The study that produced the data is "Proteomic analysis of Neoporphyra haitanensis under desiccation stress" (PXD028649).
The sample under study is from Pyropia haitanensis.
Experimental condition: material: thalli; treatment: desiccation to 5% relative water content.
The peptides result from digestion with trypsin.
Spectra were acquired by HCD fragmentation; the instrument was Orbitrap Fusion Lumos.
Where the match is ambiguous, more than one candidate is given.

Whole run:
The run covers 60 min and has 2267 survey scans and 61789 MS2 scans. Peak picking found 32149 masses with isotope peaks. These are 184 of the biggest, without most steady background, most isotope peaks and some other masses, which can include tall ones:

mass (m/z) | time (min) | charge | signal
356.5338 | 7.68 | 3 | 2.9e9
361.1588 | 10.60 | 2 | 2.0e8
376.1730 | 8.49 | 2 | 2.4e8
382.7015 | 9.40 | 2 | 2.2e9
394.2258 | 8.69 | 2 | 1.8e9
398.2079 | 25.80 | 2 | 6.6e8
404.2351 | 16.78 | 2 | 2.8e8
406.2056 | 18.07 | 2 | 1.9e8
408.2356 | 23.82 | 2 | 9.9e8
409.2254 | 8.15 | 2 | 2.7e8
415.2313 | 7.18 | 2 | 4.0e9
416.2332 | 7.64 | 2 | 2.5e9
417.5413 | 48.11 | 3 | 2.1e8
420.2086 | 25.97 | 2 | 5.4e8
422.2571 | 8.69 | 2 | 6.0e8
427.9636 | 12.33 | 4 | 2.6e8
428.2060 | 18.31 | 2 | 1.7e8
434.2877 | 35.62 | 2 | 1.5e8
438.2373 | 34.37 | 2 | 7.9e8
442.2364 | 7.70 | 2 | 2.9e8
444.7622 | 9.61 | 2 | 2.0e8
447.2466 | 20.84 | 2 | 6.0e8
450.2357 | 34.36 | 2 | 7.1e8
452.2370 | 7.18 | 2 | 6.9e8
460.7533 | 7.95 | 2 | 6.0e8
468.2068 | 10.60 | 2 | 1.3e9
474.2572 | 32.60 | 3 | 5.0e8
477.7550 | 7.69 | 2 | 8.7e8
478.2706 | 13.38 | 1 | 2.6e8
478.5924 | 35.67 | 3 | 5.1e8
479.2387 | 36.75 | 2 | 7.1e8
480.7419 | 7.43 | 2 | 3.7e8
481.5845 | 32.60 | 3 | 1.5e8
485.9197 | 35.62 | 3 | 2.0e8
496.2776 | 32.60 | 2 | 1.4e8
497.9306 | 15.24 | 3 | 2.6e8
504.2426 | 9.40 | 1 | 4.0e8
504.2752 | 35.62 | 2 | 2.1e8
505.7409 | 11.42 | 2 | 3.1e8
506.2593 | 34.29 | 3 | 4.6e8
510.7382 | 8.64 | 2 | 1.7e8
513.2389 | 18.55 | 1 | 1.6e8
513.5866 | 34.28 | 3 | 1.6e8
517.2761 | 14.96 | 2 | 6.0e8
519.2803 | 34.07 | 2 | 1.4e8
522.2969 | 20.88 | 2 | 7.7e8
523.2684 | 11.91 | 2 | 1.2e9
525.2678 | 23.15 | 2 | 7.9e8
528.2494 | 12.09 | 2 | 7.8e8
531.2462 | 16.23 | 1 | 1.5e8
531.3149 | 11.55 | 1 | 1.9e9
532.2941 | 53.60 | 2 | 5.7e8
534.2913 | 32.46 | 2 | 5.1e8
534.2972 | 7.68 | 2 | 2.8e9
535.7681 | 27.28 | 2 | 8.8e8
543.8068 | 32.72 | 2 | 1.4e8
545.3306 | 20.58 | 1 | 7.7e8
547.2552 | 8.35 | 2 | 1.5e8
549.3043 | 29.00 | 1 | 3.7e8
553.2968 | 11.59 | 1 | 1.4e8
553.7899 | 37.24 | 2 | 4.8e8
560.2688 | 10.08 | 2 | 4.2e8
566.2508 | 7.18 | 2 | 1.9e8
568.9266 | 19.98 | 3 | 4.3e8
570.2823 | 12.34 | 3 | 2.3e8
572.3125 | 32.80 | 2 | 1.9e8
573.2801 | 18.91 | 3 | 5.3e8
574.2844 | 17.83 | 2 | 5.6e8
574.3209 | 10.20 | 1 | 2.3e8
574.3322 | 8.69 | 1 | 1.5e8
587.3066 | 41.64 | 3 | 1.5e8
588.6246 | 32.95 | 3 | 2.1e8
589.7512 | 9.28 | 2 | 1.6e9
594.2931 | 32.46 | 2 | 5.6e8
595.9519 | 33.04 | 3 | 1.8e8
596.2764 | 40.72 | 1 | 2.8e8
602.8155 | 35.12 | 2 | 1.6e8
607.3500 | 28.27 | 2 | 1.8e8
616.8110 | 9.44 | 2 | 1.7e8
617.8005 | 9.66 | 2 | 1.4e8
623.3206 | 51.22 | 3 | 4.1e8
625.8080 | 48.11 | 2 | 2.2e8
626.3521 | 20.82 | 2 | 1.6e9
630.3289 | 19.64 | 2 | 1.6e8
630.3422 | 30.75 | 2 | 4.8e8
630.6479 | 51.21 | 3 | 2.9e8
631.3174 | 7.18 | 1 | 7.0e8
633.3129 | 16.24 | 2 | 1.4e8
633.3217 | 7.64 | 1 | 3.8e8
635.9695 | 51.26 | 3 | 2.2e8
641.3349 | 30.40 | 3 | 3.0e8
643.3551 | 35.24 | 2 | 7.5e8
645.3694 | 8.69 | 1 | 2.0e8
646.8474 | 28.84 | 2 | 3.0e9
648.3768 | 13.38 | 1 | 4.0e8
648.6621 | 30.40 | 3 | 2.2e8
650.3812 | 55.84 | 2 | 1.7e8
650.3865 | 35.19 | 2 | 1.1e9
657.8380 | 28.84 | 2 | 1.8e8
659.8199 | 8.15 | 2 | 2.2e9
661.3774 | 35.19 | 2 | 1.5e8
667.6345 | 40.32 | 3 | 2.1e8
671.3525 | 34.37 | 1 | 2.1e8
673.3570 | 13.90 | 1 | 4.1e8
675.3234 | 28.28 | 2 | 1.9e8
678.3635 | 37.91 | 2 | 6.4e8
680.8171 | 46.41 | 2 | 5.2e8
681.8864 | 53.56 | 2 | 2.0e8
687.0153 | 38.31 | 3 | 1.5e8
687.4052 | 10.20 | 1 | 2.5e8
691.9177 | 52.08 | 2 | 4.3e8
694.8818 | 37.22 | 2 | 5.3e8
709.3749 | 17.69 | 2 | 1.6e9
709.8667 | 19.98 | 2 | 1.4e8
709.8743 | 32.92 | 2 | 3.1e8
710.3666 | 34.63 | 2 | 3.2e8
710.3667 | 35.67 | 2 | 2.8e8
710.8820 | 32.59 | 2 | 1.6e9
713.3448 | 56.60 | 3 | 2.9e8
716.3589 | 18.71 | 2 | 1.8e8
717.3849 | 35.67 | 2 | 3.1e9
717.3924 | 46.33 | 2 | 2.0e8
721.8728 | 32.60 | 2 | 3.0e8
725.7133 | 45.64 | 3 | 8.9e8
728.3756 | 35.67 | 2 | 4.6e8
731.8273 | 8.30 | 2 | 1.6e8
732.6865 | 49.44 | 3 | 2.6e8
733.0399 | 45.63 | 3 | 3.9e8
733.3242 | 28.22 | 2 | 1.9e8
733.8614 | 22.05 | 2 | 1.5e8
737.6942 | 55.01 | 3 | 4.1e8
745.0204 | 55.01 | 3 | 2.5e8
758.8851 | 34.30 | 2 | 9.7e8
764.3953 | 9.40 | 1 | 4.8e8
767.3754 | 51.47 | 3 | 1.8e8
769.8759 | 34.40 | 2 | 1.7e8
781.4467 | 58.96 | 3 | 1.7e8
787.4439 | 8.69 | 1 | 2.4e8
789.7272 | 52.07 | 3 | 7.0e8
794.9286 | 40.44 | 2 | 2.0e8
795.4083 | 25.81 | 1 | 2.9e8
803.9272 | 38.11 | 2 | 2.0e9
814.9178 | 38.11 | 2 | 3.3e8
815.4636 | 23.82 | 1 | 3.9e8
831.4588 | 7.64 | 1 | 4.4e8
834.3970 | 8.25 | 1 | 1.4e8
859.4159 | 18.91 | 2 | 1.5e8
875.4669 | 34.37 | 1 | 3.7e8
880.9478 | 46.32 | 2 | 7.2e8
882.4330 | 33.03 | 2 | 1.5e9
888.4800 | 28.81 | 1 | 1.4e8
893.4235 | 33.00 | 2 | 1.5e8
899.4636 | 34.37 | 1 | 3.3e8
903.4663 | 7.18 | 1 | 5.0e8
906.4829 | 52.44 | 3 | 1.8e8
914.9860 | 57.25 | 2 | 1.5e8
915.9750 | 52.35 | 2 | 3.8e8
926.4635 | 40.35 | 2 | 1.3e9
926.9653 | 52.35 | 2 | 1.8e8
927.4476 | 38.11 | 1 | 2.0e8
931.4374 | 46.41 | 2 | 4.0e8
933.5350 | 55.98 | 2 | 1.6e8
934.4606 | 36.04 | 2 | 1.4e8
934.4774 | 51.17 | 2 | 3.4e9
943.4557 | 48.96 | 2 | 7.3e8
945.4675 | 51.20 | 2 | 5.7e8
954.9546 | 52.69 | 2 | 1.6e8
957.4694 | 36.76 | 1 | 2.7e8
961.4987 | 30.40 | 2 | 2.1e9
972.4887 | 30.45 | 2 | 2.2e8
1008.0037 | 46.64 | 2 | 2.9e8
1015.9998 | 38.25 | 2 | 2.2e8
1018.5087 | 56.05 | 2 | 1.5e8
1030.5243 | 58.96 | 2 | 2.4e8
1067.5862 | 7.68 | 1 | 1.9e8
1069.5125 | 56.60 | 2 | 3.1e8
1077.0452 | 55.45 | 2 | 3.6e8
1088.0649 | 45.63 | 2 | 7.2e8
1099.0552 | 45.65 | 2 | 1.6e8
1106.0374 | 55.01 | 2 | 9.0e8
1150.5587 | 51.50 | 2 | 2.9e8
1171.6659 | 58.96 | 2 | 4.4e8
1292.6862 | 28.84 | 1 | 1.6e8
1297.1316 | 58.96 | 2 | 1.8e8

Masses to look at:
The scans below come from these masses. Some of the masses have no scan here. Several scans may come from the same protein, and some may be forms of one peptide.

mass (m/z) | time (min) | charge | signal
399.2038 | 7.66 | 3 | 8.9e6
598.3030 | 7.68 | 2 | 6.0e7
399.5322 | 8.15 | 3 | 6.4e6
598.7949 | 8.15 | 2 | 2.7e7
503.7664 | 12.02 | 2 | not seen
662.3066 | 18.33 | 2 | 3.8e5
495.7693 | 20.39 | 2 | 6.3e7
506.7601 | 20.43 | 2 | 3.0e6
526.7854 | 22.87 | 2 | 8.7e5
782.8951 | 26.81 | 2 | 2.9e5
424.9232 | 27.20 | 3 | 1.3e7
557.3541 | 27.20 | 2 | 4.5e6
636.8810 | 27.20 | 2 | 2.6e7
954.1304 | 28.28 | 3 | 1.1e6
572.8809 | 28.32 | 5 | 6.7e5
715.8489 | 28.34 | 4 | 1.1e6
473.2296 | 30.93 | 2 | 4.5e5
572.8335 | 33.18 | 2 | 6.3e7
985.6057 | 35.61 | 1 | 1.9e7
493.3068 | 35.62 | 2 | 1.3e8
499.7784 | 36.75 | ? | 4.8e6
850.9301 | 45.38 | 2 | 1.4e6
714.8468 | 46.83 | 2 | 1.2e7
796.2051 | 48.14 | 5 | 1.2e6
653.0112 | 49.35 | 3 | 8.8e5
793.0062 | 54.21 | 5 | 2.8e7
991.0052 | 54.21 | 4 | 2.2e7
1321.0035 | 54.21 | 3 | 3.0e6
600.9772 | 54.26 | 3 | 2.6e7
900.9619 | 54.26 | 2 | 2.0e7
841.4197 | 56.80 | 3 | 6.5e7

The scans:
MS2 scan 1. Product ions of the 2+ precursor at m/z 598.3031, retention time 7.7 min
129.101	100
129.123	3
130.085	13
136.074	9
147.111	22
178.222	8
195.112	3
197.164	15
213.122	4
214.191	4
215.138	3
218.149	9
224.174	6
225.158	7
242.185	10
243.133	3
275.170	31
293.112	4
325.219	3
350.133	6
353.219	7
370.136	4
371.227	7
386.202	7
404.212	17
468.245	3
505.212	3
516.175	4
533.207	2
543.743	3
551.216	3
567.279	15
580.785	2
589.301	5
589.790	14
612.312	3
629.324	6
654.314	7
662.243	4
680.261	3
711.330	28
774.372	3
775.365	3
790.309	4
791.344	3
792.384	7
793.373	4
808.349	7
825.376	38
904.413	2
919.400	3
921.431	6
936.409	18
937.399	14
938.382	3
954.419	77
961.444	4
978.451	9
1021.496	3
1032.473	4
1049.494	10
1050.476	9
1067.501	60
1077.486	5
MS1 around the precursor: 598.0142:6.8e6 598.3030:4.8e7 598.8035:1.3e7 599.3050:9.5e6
Assignment: KLENGSYEGAK, probability 99%
Source protein: Uncharacterized protein (I4F81_011448, A0ACC3CFC2, Pyropia yezoensis)
Peak identities: 147.111 (y1); 218.149 (y2); 275.170 (y3); 404.212 (y4); 567.279 (y5); 654.314 (y6); 711.330 (y7); 825.376 (y8); 954.419 (y9); 1067.501 (y10); 242.185 (b2); 371.227 (b3); 629.324 (b6); 792.384 (b7); 921.431 (b8); 978.451 (b9); 1049.494 (b10); 129.101 (y1-H2O); 130.085 (y1-NH3); 386.202 (y4-H2O); 808.349 (y8-NH3); 936.409 (y9-H2O); 937.399 (y9-NH3); 1050.476 (y10-NH3); 224.174 (b2-H2O); 225.158 (b2-NH3); 353.219 (b3-H2O); 468.245 (b4-NH3); 774.372 (b7-H2O); 775.365 (b7-NH3); 904.413 (b8-NH3); 961.444 (b9-NH3); 1032.473 (b10-NH3); 214.191 (a2); 1021.496 (a10); 589.301 (prec-H2O^2); 589.790 (prec-NH3^2); 215.138 (internal-LE-CO); 243.133 (internal-LE); 293.112 (internal-YE); 350.133 (internal-YEG); 136.074 (imm(Y))

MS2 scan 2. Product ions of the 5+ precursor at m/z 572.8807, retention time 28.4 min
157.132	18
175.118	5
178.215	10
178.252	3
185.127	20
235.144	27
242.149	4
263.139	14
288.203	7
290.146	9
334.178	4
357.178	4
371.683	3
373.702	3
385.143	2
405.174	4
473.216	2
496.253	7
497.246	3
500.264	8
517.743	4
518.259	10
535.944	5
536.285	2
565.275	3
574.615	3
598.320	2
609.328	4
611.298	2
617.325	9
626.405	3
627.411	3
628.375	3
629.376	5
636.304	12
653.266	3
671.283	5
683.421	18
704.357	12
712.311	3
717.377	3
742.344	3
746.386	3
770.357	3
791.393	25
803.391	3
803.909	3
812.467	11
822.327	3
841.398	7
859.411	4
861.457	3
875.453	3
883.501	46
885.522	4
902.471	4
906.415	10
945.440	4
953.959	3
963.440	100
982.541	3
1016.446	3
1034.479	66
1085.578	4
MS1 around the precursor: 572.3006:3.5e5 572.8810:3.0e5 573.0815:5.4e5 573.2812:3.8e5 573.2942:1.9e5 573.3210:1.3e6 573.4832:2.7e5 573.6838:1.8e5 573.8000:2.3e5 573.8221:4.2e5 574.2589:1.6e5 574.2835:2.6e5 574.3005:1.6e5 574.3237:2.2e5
Assignment: VMTHDSVALGEDGPTHQPIEHLASYR, probability 90%
Source protein: Uncharacterized protein (I4F81_011448, A0ACC3CFC2, Pyropia yezoensis)
Peak identities: 175.118 (y1); 496.253 (y4); 609.328 (y5); 746.386 (y6); 373.702 (y6^2); 875.453 (y7); 1085.578 (y9); 535.944 (y14^3); 953.959 (y17^2); 636.304 (y17^3); 671.283 (b6); 770.357 (b7); 841.398 (b8); 598.320 (y10-H2O^2); 717.377 (y12-H2O^2); 945.440 (y17-NH3^2); 653.266 (b6-H2O); 497.246 (b10-H2O^2)

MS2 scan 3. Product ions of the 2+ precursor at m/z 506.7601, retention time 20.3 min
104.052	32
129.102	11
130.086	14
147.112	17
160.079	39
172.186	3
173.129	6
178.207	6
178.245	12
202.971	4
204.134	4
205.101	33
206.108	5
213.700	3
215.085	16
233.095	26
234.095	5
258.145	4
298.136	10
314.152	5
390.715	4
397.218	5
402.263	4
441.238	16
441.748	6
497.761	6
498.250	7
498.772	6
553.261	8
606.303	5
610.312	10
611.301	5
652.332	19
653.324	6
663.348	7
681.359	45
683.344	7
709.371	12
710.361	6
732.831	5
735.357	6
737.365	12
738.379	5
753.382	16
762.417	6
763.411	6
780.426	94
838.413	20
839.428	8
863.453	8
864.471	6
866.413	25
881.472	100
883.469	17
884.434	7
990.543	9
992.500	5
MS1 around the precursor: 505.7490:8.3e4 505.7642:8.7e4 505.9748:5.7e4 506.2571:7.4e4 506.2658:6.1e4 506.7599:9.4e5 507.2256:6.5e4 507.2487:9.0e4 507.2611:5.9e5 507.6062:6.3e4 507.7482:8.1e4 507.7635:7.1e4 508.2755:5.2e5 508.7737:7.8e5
Assignment: MTVANVVEK with a sodium ion in place of a proton (+21.982 Da) (unlocalised), probability 90%
Source protein: Uncharacterized protein (I4F81_011448, A0ACC3CFC2, Pyropia yezoensis)
Peak identities: 147.112 (y1); 298.136 (y2); 610.312 (y5); 681.359 (y6); 780.426 (y7); 390.715 (y7^2); 881.472 (y8); 441.238 (y8^2); 233.095 (b2); 866.413 (b8); 129.102 (y1-H2O); 130.086 (y1-NH3); 663.348 (y6-H2O); 762.417 (y7-H2O); 863.453 (y8-H2O); 215.085 (b2-H2O); 314.152 (b3-H2O); 205.101 (a2); 838.413 (a8); 497.761 (prec-H2O^2); 498.250 (prec-NH3^2); 104.052 (imm(M))

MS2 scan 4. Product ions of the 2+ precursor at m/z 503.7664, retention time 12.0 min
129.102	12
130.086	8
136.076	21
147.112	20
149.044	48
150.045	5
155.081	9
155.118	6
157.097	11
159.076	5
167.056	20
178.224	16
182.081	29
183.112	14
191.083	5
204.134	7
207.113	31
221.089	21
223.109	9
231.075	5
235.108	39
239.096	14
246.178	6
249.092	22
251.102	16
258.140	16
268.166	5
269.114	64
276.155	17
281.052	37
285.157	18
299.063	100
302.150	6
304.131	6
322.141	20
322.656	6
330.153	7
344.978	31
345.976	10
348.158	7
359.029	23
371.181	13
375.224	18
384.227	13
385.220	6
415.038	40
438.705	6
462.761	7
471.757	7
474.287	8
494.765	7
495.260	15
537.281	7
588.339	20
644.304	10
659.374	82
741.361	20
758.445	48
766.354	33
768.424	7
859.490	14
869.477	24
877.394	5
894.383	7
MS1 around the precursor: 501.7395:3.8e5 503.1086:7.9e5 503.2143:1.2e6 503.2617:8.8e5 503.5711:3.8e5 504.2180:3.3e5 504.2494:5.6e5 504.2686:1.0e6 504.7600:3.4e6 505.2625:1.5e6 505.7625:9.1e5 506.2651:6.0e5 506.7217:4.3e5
Assignment: M[Oxidation]TVANVVEK, probability 99%
Source protein: Uncharacterized protein (I4F81_011448, A0ACC3CFC2, Pyropia yezoensis)
Peak identities: 147.112 (y1); 276.155 (y2); 375.224 (y3); 474.287 (y4); 588.339 (y5); 659.374 (y6); 758.445 (y7); 859.490 (y8); 249.092 (b2); 348.158 (b3); 129.102 (y1-H2O); 130.086 (y1-NH3); 258.140 (y2-H2O); 231.075 (b2-H2O); 330.153 (b3-H2O); 494.765 (prec-H2O^2); 495.260 (prec-NH3^2); 285.157 (internal-VAN); 384.227 (internal-VANV)

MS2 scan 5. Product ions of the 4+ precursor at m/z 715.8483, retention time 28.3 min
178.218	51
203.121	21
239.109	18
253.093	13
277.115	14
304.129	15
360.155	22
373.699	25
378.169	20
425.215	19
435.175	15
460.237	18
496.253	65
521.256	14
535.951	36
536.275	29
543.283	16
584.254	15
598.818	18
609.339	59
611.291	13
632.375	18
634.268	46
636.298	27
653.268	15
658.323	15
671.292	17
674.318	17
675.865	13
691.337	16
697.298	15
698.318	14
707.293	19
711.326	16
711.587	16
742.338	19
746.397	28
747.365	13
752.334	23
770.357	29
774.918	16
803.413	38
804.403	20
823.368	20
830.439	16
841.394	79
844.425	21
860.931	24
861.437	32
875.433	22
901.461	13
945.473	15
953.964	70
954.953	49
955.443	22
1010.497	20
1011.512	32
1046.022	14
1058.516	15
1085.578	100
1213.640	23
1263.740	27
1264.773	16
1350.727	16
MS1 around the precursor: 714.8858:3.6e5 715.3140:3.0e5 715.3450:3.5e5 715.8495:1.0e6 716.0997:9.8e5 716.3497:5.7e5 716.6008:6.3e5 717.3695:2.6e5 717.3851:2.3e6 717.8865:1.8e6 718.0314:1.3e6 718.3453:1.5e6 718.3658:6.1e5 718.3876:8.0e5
Same neutral mass as scan 2, at another charge and at about the same time. Recurring here: that scan's y5, y6, y6^2, y7, y9, y14^3, y17^2 and y17^3.
Assignment: VMTHDSVALGEDGPTHQPIEHLASYR, probability 99%
Source protein: Uncharacterized protein (I4F81_011448, A0ACC3CFC2, Pyropia yezoensis)
Peak identities: 425.215 (y3); 496.253 (y4); 609.339 (y5); 746.397 (y6); 373.699 (y6^2); 875.433 (y7); 1085.578 (y9); 543.283 (y9^2); 1213.640 (y10); 675.865 (y11^2); 774.918 (y13^2); 803.413 (y14^2); 535.951 (y14^3); 860.931 (y15^2); 953.964 (y17^2); 636.298 (y17^3); 1010.497 (y18^2); 1046.022 (y19^2); 658.323 (y24^4); 584.254 (b5); 671.292 (b6); 770.357 (b7); 841.394 (b8); 1011.512 (b10); 598.818 (y10-NH3^2); 653.268 (b6-H2O); 752.334 (b7-H2O); 823.368 (b8-H2O); 203.121 (a2); 711.587 (prec-NH3^4); 253.093 (internal-HD); 861.437 (y15^2+i)

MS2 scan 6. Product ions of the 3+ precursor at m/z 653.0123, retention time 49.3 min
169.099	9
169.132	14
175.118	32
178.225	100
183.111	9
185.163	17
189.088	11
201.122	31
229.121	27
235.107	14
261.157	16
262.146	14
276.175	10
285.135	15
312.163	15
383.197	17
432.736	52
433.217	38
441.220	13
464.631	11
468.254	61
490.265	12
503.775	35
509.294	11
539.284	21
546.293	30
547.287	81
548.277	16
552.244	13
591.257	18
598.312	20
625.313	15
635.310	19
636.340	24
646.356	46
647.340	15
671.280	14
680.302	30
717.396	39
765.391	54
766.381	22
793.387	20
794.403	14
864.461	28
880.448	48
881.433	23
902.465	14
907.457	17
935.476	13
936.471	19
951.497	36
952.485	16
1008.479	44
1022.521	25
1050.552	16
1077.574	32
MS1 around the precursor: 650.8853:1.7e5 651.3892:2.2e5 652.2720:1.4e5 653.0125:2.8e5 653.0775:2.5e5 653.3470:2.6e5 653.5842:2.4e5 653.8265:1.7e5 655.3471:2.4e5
Assignment: RPADPVEVAAAYAVGVESR, probability 99%
Source protein: Uncharacterized protein (I4F81_011448, A0ACC3CFC2, Pyropia yezoensis)
Peak identities: 175.118 (y1); 262.146 (y2); 490.265 (y4); 547.287 (y5); 646.356 (y6); 717.396 (y7); 880.448 (y8); 951.497 (y9); 1022.521 (y10); 636.340 (b6); 765.391 (b7); 383.197 (b7^2); 864.461 (b8); 432.736 (b8^2); 468.254 (b9^2); 503.775 (b10^2); 1077.574 (b11); 539.284 (b11^2); 647.340 (prec-NH3^3); 169.099 (internal-PA); 201.122 (internal-VE-CO); 229.121 (internal-VE); 235.107 (internal-AY)

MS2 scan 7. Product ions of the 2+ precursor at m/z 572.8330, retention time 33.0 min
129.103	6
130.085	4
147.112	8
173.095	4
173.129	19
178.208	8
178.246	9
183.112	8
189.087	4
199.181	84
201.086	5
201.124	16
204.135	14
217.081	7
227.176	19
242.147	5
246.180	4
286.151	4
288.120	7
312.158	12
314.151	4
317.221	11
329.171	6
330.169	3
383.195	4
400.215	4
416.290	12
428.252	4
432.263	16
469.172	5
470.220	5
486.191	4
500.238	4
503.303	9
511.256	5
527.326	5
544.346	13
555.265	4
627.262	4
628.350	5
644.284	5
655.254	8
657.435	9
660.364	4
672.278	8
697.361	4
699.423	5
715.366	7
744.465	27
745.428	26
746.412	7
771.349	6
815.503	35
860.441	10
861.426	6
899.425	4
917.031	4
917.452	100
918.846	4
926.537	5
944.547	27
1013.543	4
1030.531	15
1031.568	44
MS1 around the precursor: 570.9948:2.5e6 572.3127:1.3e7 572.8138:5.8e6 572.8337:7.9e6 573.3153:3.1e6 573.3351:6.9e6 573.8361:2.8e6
Assignment: LSEASLQVLGK, probability 99%
Source protein: Uncharacterized protein (I4F81_011448, A0ACC3CFC2, Pyropia yezoensis)
Peak identities: 147.112 (y1); 204.135 (y2); 317.221 (y3); 416.290 (y4); 544.346 (y5); 657.435 (y6); 744.465 (y7); 815.503 (y8); 944.547 (y9); 1031.568 (y10); 201.124 (b2); 330.169 (b3); 129.103 (y1-H2O); 130.085 (y1-NH3); 527.326 (y5-NH3); 926.537 (y9-H2O); 183.112 (b2-H2O); 312.158 (b3-H2O); 383.195 (b4-H2O); 470.220 (b5-H2O); 173.129 (a2); 288.120 (internal-SEA); 428.252 (internal-SLQV)
Looks chimeric with: LLGDGNAAWVK/2 at m/z 572.31, with 227.176 (b2); 246.180 (y2); 432.263 (y3); 503.303 (y4); 917.452 (y9); 1030.531 (y10)

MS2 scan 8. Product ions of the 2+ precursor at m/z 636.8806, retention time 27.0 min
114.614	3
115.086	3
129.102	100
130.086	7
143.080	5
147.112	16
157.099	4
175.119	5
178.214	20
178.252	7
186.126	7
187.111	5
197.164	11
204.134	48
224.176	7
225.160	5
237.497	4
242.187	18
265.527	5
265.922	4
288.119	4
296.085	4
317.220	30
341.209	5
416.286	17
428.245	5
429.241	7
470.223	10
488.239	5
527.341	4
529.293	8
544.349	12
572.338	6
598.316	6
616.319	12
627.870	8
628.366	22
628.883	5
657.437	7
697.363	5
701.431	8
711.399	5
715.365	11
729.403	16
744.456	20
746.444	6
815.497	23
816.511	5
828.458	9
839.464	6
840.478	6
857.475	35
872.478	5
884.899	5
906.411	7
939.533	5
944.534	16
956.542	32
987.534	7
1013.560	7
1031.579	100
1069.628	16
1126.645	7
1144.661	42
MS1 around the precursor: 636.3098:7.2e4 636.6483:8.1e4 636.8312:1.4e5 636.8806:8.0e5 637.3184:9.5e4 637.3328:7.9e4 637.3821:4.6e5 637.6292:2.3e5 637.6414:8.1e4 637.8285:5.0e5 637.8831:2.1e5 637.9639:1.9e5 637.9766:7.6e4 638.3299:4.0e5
Against scan 7, this peptide measures about 128.10 Da heavier. Shared peaks include scan 7's y3, y4, y5, y6, y7, y8, y9 and y10.
Assignment: KLSEASLQVLGK, probability 99%
Source protein: Uncharacterized protein (I4F81_011448, A0ACC3CFC2, Pyropia yezoensis)
Peak identities: 147.112 (y1); 204.134 (y2); 317.220 (y3); 416.286 (y4); 544.349 (y5); 657.437 (y6); 744.456 (y7); 815.497 (y8); 944.534 (y9); 1031.579 (y10); 1144.661 (y11); 242.187 (b2); 529.293 (b5); 616.319 (b6); 729.403 (b7); 857.475 (b8); 429.241 (b8^2); 956.542 (b9); 1069.628 (b10); 1126.645 (b11); 129.102 (y1-H2O); 130.086 (y1-NH3); 187.111 (y2-NH3); 1013.560 (y10-H2O); 224.176 (b2-H2O); 225.160 (b2-NH3); 598.316 (b6-H2O); 711.399 (b7-H2O); 839.464 (b8-H2O); 939.533 (b9-NH3); 627.870 (prec-H2O^2); 628.366 (prec-NH3^2); 288.119 (internal-SEA)

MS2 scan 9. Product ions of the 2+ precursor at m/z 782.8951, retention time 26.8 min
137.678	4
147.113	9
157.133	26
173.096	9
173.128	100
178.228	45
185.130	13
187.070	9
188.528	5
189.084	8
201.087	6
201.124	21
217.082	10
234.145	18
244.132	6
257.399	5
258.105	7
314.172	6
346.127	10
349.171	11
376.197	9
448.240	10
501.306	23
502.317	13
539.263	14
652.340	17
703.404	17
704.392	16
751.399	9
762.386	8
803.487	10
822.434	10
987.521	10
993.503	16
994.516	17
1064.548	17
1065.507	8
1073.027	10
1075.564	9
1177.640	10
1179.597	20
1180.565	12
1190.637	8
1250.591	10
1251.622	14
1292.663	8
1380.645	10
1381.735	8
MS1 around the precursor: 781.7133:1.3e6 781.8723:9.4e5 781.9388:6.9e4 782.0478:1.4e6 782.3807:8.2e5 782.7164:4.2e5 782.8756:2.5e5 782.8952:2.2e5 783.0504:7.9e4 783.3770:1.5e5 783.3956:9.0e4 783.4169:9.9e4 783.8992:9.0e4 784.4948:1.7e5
Assignment: AIEADAGNAVLYSNR as its M+1 isotope, probability 99%
Source protein: Uncharacterized protein (I4F81_001077, A0ACC3BKX9, Pyropia yezoensis)
Peak identities: 376.197 (y3); 539.263 (y4); 652.340 (y5); 751.399 (y6); 822.434 (y7); 993.503 (y9); 1064.548 (y10); 1179.597 (y11); 1250.591 (y12); 185.130 (b2); 314.172 (b3); 157.133 (a2)

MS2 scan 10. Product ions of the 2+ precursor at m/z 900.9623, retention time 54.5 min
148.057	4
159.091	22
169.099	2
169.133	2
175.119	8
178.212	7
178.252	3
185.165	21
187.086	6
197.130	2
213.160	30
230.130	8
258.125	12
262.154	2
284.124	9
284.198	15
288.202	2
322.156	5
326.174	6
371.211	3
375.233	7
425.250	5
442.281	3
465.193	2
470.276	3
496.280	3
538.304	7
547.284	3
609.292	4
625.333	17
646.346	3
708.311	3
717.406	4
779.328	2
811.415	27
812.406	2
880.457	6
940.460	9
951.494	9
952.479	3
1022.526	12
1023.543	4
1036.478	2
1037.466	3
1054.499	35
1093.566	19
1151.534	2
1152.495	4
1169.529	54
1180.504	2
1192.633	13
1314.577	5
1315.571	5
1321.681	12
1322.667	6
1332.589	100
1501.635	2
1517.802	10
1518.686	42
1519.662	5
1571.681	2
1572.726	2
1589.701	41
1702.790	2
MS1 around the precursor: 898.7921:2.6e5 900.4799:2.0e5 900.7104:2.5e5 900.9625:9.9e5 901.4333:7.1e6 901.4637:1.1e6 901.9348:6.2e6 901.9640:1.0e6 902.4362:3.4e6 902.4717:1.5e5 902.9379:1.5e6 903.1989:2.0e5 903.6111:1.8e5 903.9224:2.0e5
Compared with scan 6, this peptide measures about 156.11 Da lighter. Recurring here: scan 6's y1, y2, y5, y6, y8, y9 and y10. Shifted by that mass: that scan's b7 to 609.292 (b6 here).
Assignment: PADPVEVAAAYAVGVESR, probability 99%
Source protein: Uncharacterized protein (I4F81_011448, A0ACC3CFC2, Pyropia yezoensis)
Peak identities: 175.119 (y1); 262.154 (y2); 547.284 (y5); 646.346 (y6); 880.457 (y8); 951.494 (y9); 1022.526 (y10); 1093.566 (y11); 1192.633 (y12); 1321.681 (y13); 1517.802 (y15); 169.099 (b2); 284.124 (b3); 609.292 (b6)

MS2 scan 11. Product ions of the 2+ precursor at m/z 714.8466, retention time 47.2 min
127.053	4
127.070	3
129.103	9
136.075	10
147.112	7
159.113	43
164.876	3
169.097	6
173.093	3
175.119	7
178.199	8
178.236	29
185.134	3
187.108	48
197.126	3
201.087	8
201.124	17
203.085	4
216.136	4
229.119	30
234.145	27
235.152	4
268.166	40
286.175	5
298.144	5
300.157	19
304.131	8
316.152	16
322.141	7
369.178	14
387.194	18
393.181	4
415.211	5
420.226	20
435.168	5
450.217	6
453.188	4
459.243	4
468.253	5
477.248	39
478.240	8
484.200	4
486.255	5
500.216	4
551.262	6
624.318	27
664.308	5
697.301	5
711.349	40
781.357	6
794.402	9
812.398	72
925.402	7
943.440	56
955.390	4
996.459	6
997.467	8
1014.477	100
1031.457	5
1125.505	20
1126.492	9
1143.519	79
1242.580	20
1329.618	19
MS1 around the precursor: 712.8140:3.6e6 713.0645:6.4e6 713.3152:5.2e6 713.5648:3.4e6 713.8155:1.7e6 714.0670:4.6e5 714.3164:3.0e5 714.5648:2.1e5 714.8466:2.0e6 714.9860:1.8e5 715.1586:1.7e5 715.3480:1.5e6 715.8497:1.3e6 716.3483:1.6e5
Assignment: VSVEAMTSFGW[Oxidation]AK, probability 99%
Source protein: Uncharacterized protein (I4F81_011448, A0ACC3CFC2, Pyropia yezoensis)
Peak identities: 147.112 (y1); 420.226 (y3); 477.248 (y4); 624.318 (y5); 711.349 (y6); 812.398 (y7); 943.440 (y8); 1014.477 (y9); 1143.519 (y10); 1242.580 (y11); 1329.618 (y12); 187.108 (b2); 286.175 (b3); 486.255 (b5); 129.103 (y1-H2O); 201.124 (y2-NH3); 996.459 (y9-H2O); 1125.505 (y10-H2O); 1126.492 (y10-NH3); 169.097 (b2-H2O); 268.166 (b3-H2O); 468.253 (b5-H2O); 159.113 (a2); 173.093 (internal-EA-CO); 201.087 (internal-EA); 203.085 (internal-AM); 229.119 (internal-VE); 300.157 (internal-VEA); 304.131 (internal-AMT); 316.152 (internal-SVE); 393.181 (internal-TSFG)

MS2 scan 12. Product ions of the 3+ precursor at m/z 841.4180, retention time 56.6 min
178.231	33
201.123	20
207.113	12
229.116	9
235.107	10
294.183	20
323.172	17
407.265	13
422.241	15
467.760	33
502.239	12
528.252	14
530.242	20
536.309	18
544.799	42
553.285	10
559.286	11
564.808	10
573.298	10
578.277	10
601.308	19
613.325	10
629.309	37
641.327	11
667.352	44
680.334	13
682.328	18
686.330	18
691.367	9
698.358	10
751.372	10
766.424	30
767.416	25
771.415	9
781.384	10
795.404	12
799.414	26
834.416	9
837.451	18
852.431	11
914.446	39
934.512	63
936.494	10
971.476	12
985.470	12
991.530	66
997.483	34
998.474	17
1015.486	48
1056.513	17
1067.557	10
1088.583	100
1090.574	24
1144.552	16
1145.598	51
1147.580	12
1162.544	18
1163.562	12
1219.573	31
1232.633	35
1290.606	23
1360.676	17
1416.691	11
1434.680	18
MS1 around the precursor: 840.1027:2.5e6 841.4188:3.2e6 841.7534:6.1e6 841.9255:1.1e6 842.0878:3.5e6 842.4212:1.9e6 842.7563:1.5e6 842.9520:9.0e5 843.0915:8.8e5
Assignment: none found

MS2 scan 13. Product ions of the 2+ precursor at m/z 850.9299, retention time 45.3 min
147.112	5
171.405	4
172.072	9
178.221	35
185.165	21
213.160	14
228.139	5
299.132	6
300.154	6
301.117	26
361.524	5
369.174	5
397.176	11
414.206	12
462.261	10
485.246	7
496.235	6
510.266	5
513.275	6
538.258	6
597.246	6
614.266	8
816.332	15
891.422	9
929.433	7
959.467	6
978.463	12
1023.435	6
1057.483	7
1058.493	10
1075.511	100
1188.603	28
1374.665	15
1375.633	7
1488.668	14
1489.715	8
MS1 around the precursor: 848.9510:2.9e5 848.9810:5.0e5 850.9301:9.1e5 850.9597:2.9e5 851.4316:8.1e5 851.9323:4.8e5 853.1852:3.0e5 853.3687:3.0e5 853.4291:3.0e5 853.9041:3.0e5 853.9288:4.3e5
Assignment: VLNGELPSNWESDLK, probability 99%
Source protein: Uncharacterized protein (I4F81_011448, A0ACC3CFC2, Pyropia yezoensis)
Peak identities: 147.112 (y1); 462.261 (y4); 891.422 (y7); 978.463 (y8); 1075.511 (y9); 538.258 (y9^2); 1188.603 (y10); 1374.665 (y12); 1488.668 (y13); 213.160 (b2); 513.275 (b5); 1057.483 (y9-H2O); 1058.493 (y9-NH3); 496.235 (b5-NH3); 185.165 (a2); 172.072 (internal-NG); 300.154 (internal-GEL); 301.117 (internal-NGE)

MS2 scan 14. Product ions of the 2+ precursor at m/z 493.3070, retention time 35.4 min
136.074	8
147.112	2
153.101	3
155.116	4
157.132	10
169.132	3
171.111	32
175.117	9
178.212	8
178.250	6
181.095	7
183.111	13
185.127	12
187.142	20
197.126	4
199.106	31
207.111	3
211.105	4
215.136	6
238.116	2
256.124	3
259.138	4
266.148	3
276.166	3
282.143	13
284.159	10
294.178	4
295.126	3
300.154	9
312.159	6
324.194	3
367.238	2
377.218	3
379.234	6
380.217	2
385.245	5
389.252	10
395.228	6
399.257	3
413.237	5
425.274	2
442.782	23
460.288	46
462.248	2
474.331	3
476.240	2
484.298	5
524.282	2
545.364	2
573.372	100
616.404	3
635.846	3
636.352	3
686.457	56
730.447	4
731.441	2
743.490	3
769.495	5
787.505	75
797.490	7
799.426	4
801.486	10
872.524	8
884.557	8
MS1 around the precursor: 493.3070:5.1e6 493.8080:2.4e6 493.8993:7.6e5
Assignment: TPTIIALTR, probability 99%
Source protein: Uncharacterized protein (I4F81_011448, A0ACC3CFC2, Pyropia yezoensis)
Peak identities: 175.117 (y1); 276.166 (y2); 389.252 (y3); 460.288 (y4); 573.372 (y5); 686.457 (y6); 787.505 (y7); 884.557 (y8); 442.782 (y8^2); 199.106 (b2); 300.154 (b3); 413.237 (b4); 259.138 (y2-NH3); 769.495 (y7-H2O); 385.245 (y7-H2O^2); 181.095 (b2-H2O); 282.143 (b3-H2O); 395.228 (b4-H2O); 171.111 (a2); 484.298 (prec-H2O^2); 185.127 (internal-IA); 425.274 (internal-PTII)

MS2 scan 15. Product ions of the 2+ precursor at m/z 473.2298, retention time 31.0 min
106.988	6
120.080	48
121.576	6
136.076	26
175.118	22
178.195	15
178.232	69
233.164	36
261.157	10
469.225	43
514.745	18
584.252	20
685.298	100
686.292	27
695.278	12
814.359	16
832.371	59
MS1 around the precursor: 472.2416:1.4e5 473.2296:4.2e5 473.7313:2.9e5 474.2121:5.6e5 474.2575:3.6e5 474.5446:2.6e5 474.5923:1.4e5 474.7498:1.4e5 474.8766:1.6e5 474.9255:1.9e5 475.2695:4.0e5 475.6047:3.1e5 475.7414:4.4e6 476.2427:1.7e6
Assignment: IFTDYMR, probability 99%
Source protein: Uncharacterized protein (I4F81_011448, A0ACC3CFC2, Pyropia yezoensis)
Peak identities: 175.118 (y1); 469.225 (y3); 584.252 (y4); 685.298 (y5); 832.371 (y6); 261.157 (b2); 814.359 (y6-H2O); 233.164 (a2); 120.080 (imm(F)); 136.076 (imm(Y))

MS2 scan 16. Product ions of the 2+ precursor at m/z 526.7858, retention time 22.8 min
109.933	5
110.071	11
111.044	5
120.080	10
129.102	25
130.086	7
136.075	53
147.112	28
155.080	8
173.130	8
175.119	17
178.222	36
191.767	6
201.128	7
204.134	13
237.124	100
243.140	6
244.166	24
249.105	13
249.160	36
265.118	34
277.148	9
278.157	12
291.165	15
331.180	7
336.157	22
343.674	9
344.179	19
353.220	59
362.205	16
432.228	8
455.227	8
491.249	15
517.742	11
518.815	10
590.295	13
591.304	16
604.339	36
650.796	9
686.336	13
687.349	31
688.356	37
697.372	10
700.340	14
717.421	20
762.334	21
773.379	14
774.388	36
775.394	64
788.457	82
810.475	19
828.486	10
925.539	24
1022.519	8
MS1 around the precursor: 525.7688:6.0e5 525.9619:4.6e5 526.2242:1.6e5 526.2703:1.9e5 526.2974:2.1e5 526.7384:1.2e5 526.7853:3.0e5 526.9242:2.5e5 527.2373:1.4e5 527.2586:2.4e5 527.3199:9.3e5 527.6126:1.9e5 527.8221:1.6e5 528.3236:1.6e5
Assignment: TYAIIEASGK, probability 99%
Source protein: Large ribosomal subunit protein bL21c (rpl21, M9PRZ0, Pyropia haitanensis)
Peak identities: 147.112 (y1); 204.134 (y2); 291.165 (y3); 362.205 (y4); 491.249 (y5); 604.339 (y6); 717.421 (y7); 788.457 (y8); 265.118 (b2); 336.157 (b3); 129.102 (y1-H2O); 130.086 (y1-NH3); 237.124 (a2); 136.075 (imm(Y))

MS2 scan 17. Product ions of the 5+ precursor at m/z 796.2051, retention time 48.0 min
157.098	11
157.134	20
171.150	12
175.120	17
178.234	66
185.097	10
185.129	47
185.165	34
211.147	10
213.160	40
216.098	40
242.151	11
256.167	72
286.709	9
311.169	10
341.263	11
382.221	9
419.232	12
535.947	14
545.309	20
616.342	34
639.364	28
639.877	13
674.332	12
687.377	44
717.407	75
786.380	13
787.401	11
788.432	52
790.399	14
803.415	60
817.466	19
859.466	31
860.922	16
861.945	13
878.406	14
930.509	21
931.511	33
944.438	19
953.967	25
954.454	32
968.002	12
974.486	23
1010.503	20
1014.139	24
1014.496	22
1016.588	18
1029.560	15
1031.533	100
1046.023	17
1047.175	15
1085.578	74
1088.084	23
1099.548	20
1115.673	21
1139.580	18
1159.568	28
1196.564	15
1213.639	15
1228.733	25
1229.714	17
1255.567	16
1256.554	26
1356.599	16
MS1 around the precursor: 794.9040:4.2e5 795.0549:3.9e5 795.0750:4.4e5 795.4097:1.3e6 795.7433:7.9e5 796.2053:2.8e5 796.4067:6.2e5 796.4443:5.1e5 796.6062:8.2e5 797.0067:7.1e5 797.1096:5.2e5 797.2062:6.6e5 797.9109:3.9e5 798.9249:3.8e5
Relative to scan 2, this peptide measures about 1116.62 Da heavier. The peaks in common include scan 2's y1, y9, y14^3 and y17^2.
Assignment: LAALSQVGVVYVM[Oxidation]THDSVALGEDGPTHQPIEHLASYR, probability 90%
Source protein: Uncharacterized protein (I4F81_011448, A0ACC3CFC2, Pyropia yezoensis)
Peak identities: 175.120 (y1); 1085.578 (y9); 1213.639 (y10); 803.415 (y14^2); 535.947 (y14^3); 860.922 (y15^2); 953.967 (y17^2); 1010.503 (y18^2); 1046.023 (y19^2); 185.129 (b2); 256.167 (b3); 157.134 (a2); 242.151 (internal-ALG); 419.232 (internal-GVVY)

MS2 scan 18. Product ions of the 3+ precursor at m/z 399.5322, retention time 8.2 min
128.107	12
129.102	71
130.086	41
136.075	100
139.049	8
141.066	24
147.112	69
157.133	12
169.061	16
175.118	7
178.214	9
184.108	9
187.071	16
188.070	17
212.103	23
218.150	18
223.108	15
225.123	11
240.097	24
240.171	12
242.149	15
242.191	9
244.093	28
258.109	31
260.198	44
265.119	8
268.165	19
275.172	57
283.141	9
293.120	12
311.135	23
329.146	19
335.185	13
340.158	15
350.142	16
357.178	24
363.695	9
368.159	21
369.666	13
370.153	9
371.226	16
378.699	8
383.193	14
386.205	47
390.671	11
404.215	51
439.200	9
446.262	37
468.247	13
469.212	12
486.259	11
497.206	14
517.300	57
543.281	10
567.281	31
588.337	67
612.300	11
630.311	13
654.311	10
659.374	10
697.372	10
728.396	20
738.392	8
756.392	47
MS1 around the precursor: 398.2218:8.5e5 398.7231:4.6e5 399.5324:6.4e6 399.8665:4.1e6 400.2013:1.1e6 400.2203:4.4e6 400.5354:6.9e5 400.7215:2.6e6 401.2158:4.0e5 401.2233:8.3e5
Compared with scan 1, this peptide measures about 0.98 Da heavier. Recurring here: scan 1's b2, b3, y1, y2, y3, y4, y5 and y6. Moved by the same mass: scan 1's b6 to 630.311.
Assignment: KLEN[Deamidated]GSYEGAK, probability 98%
Source protein: Uncharacterized protein (I4F81_011448, A0ACC3CFC2, Pyropia yezoensis)
Peak identities: 147.112 (y1); 218.150 (y2); 275.172 (y3); 404.215 (y4); 567.281 (y5); 654.311 (y6); 242.191 (b2); 371.226 (b3); 486.259 (b4); 543.281 (b5); 630.311 (b6); 129.102 (y1-H2O); 130.086 (y1-NH3); 386.205 (y4-H2O); 468.247 (b4-H2O); 612.300 (b6-H2O); 240.097 (internal-EGA-H2O); 258.109 (internal-EGA); 136.075 (imm(Y))

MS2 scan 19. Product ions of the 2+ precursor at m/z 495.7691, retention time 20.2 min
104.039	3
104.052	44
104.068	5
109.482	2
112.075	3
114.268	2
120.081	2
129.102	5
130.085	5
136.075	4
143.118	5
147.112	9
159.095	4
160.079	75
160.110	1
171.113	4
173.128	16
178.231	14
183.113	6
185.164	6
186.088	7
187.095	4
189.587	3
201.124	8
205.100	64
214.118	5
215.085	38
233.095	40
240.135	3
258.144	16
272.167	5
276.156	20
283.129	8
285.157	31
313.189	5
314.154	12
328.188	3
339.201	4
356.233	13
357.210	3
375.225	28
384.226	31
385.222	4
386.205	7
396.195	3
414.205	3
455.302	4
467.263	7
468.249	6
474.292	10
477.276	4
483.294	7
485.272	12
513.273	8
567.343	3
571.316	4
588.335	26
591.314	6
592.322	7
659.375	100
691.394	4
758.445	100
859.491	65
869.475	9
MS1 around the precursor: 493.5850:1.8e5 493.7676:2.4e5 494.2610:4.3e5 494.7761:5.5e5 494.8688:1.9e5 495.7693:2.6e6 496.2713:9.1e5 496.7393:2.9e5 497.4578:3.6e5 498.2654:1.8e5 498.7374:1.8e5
Relative to scan 4, the neutral mass is about 15.99 Da lighter. Recurring here: that scan's y1, y2, y3, y4, y5, y6, y7 and y8. Shifted by that mass: that scan's b2 to 233.095.
Assignment: MTVANVVEK, probability 99%
Source protein: Uncharacterized protein (I4F81_011448, A0ACC3CFC2, Pyropia yezoensis)
Peak identities: 147.112 (y1); 276.156 (y2); 375.225 (y3); 474.292 (y4); 588.335 (y5); 659.375 (y6); 758.445 (y7); 859.491 (y8); 233.095 (b2); 129.102 (y1-H2O); 130.085 (y1-NH3); 258.144 (y2-H2O); 357.210 (y3-H2O); 571.316 (y5-NH3); 215.085 (b2-H2O); 314.154 (b3-H2O); 205.100 (a2); 143.118 (internal-VA-CO); 171.113 (internal-VA); 173.128 (internal-TV-CO); 183.113 (internal-TV-H2O); 186.088 (internal-AN); 201.124 (internal-TV); 214.118 (internal-NV); 285.157 (internal-VAN); 313.189 (internal-NVV); 328.188 (internal-VVE); 384.226 (internal-VANV); 386.205 (internal-TVAN); 104.052 (imm(M))

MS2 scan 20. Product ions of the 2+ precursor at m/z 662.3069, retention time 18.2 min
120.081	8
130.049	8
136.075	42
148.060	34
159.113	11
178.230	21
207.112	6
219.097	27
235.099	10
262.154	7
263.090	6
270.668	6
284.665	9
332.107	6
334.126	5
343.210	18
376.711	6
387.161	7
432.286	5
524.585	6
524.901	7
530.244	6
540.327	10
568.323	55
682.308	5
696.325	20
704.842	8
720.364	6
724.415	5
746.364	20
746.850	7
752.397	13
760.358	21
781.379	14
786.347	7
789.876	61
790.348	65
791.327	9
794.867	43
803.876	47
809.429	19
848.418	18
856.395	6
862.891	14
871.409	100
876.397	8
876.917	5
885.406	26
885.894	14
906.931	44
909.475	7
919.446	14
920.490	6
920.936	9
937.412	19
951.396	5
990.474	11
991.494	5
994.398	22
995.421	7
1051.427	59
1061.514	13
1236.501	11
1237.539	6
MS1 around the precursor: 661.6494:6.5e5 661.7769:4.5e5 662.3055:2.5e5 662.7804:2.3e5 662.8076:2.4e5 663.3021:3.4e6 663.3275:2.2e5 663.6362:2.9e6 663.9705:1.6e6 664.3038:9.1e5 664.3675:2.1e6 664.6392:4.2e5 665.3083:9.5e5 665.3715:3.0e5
Assignment: MMAAAGASTDEIR, probability 70%
Source protein: Uncharacterized protein (I4F81_001077, A0ACC3BKX9, Pyropia yezoensis), if the peptide is right
Peak identities: 720.364 (y6); 848.418 (y8); 919.446 (y9); 990.474 (y10); 1061.514 (y11); 263.090 (b2); 334.126 (b3)

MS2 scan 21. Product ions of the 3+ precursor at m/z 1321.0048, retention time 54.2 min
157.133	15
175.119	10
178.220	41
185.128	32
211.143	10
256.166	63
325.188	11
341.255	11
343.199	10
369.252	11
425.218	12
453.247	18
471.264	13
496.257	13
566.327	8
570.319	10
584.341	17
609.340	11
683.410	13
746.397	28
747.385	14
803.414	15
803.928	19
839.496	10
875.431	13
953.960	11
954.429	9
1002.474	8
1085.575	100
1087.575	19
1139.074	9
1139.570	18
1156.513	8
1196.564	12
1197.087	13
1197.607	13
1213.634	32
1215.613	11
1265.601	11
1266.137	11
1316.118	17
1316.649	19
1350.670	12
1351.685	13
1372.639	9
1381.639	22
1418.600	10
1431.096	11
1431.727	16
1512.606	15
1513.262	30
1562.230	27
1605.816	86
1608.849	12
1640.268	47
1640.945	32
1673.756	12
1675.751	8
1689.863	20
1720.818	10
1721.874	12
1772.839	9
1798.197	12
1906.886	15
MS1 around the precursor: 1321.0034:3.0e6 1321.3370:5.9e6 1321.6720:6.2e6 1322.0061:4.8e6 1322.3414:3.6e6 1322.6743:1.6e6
Compared with scan 17, this peptide measures about 16.00 Da lighter. Recurring here: that scan's b2, b3, y1, y9, y10, y14^2 and y17^2.
Assignment: LAALSQVGVVYVMTHDSVALGEDGPTHQPIEHLASYR, probability 99%
Source protein: Uncharacterized protein (I4F81_011448, A0ACC3CFC2, Pyropia yezoensis)
Peak identities: 175.119 (y1); 425.218 (y3); 496.257 (y4); 609.340 (y5); 746.397 (y6); 875.431 (y7); 1085.575 (y9); 1213.634 (y10); 1350.670 (y11); 1605.816 (y14); 803.414 (y14^2); 1720.818 (y15); 1906.886 (y17); 953.960 (y17^2); 1139.074 (y21^2); 1196.564 (y22^2); 185.128 (b2); 256.166 (b3); 369.252 (b4); 584.341 (b6); 683.410 (b7); 839.496 (b9); 1372.639 (y25-NH3^2); 566.327 (b6-H2O); 157.133 (a2); 341.255 (a4); 211.143 (internal-PI); 343.199 (internal-AALS); 1139.570 (y21^2+i); 1351.685 (y11+i)

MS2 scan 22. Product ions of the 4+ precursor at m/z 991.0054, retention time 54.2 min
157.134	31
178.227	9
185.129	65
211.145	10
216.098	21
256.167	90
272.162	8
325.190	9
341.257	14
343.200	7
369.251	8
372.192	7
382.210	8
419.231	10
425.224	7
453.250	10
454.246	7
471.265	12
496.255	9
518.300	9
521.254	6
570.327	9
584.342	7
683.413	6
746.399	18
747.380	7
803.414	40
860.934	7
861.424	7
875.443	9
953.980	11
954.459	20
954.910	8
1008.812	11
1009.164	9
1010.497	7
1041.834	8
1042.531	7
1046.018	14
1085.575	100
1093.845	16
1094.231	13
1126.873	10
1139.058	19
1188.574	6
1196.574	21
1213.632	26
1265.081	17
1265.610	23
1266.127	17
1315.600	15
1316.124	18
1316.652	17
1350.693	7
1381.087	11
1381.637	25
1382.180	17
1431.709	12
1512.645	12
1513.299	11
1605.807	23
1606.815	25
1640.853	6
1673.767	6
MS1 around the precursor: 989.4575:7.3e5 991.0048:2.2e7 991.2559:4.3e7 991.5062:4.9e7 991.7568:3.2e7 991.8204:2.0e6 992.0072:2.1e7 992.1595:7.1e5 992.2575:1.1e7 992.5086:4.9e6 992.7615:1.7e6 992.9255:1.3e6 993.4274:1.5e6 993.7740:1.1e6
The same neutral mass as scan 21, at another charge and at about the same time. Shared peaks include scan 21's y7, y9, y10, y11, y14, y14^2, y21^2 and y22^2.
Assignment: LAALSQVGVVYVMTHDSVALGEDGPTHQPIEHLASYR, probability 90%
Source protein: Uncharacterized protein (I4F81_011448, A0ACC3CFC2, Pyropia yezoensis)
Peak identities: 496.255 (y4); 746.399 (y6); 875.443 (y7); 1085.575 (y9); 1213.632 (y10); 1350.693 (y11); 1605.807 (y14); 803.414 (y14^2); 860.934 (y15^2); 1010.497 (y18^2); 1046.018 (y19^2); 1139.058 (y21^2); 1196.574 (y22^2); 185.129 (b2); 256.167 (b3); 369.251 (b4); 584.342 (b6); 683.413 (b7); 157.134 (a2); 341.257 (a4); 211.145 (internal-PI); 216.098 (internal-SQ); 272.162 (internal-ALS); 343.200 (internal-AALS); 372.192 (internal-SQVG); 419.231 (internal-GVVY); 1606.815 (y14+i)

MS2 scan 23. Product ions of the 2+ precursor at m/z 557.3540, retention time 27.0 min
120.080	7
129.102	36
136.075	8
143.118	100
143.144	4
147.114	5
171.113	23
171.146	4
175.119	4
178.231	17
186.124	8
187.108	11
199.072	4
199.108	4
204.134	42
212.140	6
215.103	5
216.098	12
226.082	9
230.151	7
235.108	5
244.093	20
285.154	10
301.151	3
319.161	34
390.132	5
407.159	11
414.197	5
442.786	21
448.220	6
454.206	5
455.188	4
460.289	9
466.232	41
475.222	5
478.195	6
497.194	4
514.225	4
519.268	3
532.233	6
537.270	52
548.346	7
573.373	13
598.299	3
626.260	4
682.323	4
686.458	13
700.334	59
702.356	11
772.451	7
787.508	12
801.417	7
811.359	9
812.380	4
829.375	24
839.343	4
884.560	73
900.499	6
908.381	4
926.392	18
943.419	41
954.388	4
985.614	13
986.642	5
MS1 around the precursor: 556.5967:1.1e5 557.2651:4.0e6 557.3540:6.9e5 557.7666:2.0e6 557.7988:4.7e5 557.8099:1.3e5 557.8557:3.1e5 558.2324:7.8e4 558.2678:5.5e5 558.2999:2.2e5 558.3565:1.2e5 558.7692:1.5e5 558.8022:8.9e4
Relative to scan 14, this peptide measures about 128.09 Da heavier. The peaks in common include scan 14's y1, y4, y5, y6, y7, y8 and y8^2.
Assignment: KTPTIIALTR, probability 99%
Source protein: Uncharacterized protein (I4F81_011448, A0ACC3CFC2, Pyropia yezoensis)
Peak identities: 175.119 (y1); 460.289 (y4); 573.373 (y5); 686.458 (y6); 787.508 (y7); 884.560 (y8); 442.786 (y8^2); 985.614 (y9); 230.151 (b2); 212.140 (b2-H2O); 548.346 (prec-H2O^2)
Looks chimeric with: GLNEYAFDGK/2 at m/z 557.27, with 147.114 (y1); 171.113 (b2); 204.134 (y2); 319.161 (y3); 414.197 (b4); 466.232 (y4); 537.270 (y5); 700.334 (y6); 829.375 (y7); 943.419 (y8)

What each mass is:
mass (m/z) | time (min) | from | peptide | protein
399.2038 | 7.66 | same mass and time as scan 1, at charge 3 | KLENGSYEGAK | Uncharacterized protein (A0ACC3CFC2)
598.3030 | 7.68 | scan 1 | KLENGSYEGAK | Uncharacterized protein (A0ACC3CFC2)
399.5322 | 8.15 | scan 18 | KLEN[Deamidated]GSYEGAK | Uncharacterized protein (A0ACC3CFC2)
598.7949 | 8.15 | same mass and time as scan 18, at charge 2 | KLEN[Deamidated]GSYEGAK | Uncharacterized protein (A0ACC3CFC2)
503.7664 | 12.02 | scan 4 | M[Oxidation]TVANVVEK | Uncharacterized protein (A0ACC3CFC2)
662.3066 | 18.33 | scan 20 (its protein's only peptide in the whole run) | MMAAAGASTDEIR (uncertain) | Uncharacterized protein (A0ACC3BKX9), if the peptide is right (rests on one peptide)
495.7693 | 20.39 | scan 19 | MTVANVVEK | Uncharacterized protein (A0ACC3CFC2)
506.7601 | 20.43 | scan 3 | MTVANVVEK with a sodium ion in place of a proton (+21.982 Da) (unlocalised) | Uncharacterized protein (A0ACC3CFC2)
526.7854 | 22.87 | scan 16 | TYAIIEASGK | rpl21
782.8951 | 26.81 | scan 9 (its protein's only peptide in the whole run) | AIEADAGNAVLYSNR as its M+1 isotope | Uncharacterized protein (A0ACC3BKX9) (rests on one peptide)
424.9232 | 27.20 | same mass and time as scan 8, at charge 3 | KLSEASLQVLGK | Uncharacterized protein (A0ACC3CFC2)
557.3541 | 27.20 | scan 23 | KTPTIIALTR | Uncharacterized protein (A0ACC3CFC2)
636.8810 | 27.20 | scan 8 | KLSEASLQVLGK | Uncharacterized protein (A0ACC3CFC2)
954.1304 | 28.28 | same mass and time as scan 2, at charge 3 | VMTHDSVALGEDGPTHQPIEHLASYR | Uncharacterized protein (A0ACC3CFC2)
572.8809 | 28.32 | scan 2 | VMTHDSVALGEDGPTHQPIEHLASYR | Uncharacterized protein (A0ACC3CFC2)
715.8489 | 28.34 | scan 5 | VMTHDSVALGEDGPTHQPIEHLASYR | Uncharacterized protein (A0ACC3CFC2)
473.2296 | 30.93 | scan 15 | IFTDYMR | Uncharacterized protein (A0ACC3CFC2)
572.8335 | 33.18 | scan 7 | LSEASLQVLGK | Uncharacterized protein (A0ACC3CFC2)
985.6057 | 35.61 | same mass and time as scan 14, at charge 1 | TPTIIALTR | Uncharacterized protein (A0ACC3CFC2)
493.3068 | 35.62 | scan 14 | TPTIIALTR | Uncharacterized protein (A0ACC3CFC2)
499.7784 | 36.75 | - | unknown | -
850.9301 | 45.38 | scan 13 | VLNGELPSNWESDLK | Uncharacterized protein (A0ACC3CFC2)
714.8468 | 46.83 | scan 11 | VSVEAMTSFGW[Oxidation]AK | Uncharacterized protein (A0ACC3CFC2)
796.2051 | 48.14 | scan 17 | LAALSQVGVVYVM[Oxidation]THDSVALGEDGPTHQPIEHLASYR | Uncharacterized protein (A0ACC3CFC2)
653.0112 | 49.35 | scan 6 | RPADPVEVAAAYAVGVESR | Uncharacterized protein (A0ACC3CFC2)
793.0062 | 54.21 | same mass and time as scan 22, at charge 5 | LAALSQVGVVYVMTHDSVALGEDGPTHQPIEHLASYR | Uncharacterized protein (A0ACC3CFC2)
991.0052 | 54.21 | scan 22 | LAALSQVGVVYVMTHDSVALGEDGPTHQPIEHLASYR | Uncharacterized protein (A0ACC3CFC2)
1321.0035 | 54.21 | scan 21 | LAALSQVGVVYVMTHDSVALGEDGPTHQPIEHLASYR | Uncharacterized protein (A0ACC3CFC2)
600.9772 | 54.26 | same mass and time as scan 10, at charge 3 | PADPVEVAAAYAVGVESR | Uncharacterized protein (A0ACC3CFC2)
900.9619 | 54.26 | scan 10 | PADPVEVAAAYAVGVESR | Uncharacterized protein (A0ACC3CFC2)
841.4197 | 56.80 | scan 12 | unknown | -

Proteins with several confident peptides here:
- Scans 1, 2, 3, 4, 5, 6, 7, 8, 10, 11, 13, 14, 15, 17, 18, 19, 21, 22 and 23: 13 peptides of Uncharacterized protein (I4F81_011448, A0ACC3CFC2, Pyropia yezoensis). These scans cover residues 402-416, 429-440, 508-514, 519-555, 564-592, 597-607, 683-695 and 721-729 of its 733 residues.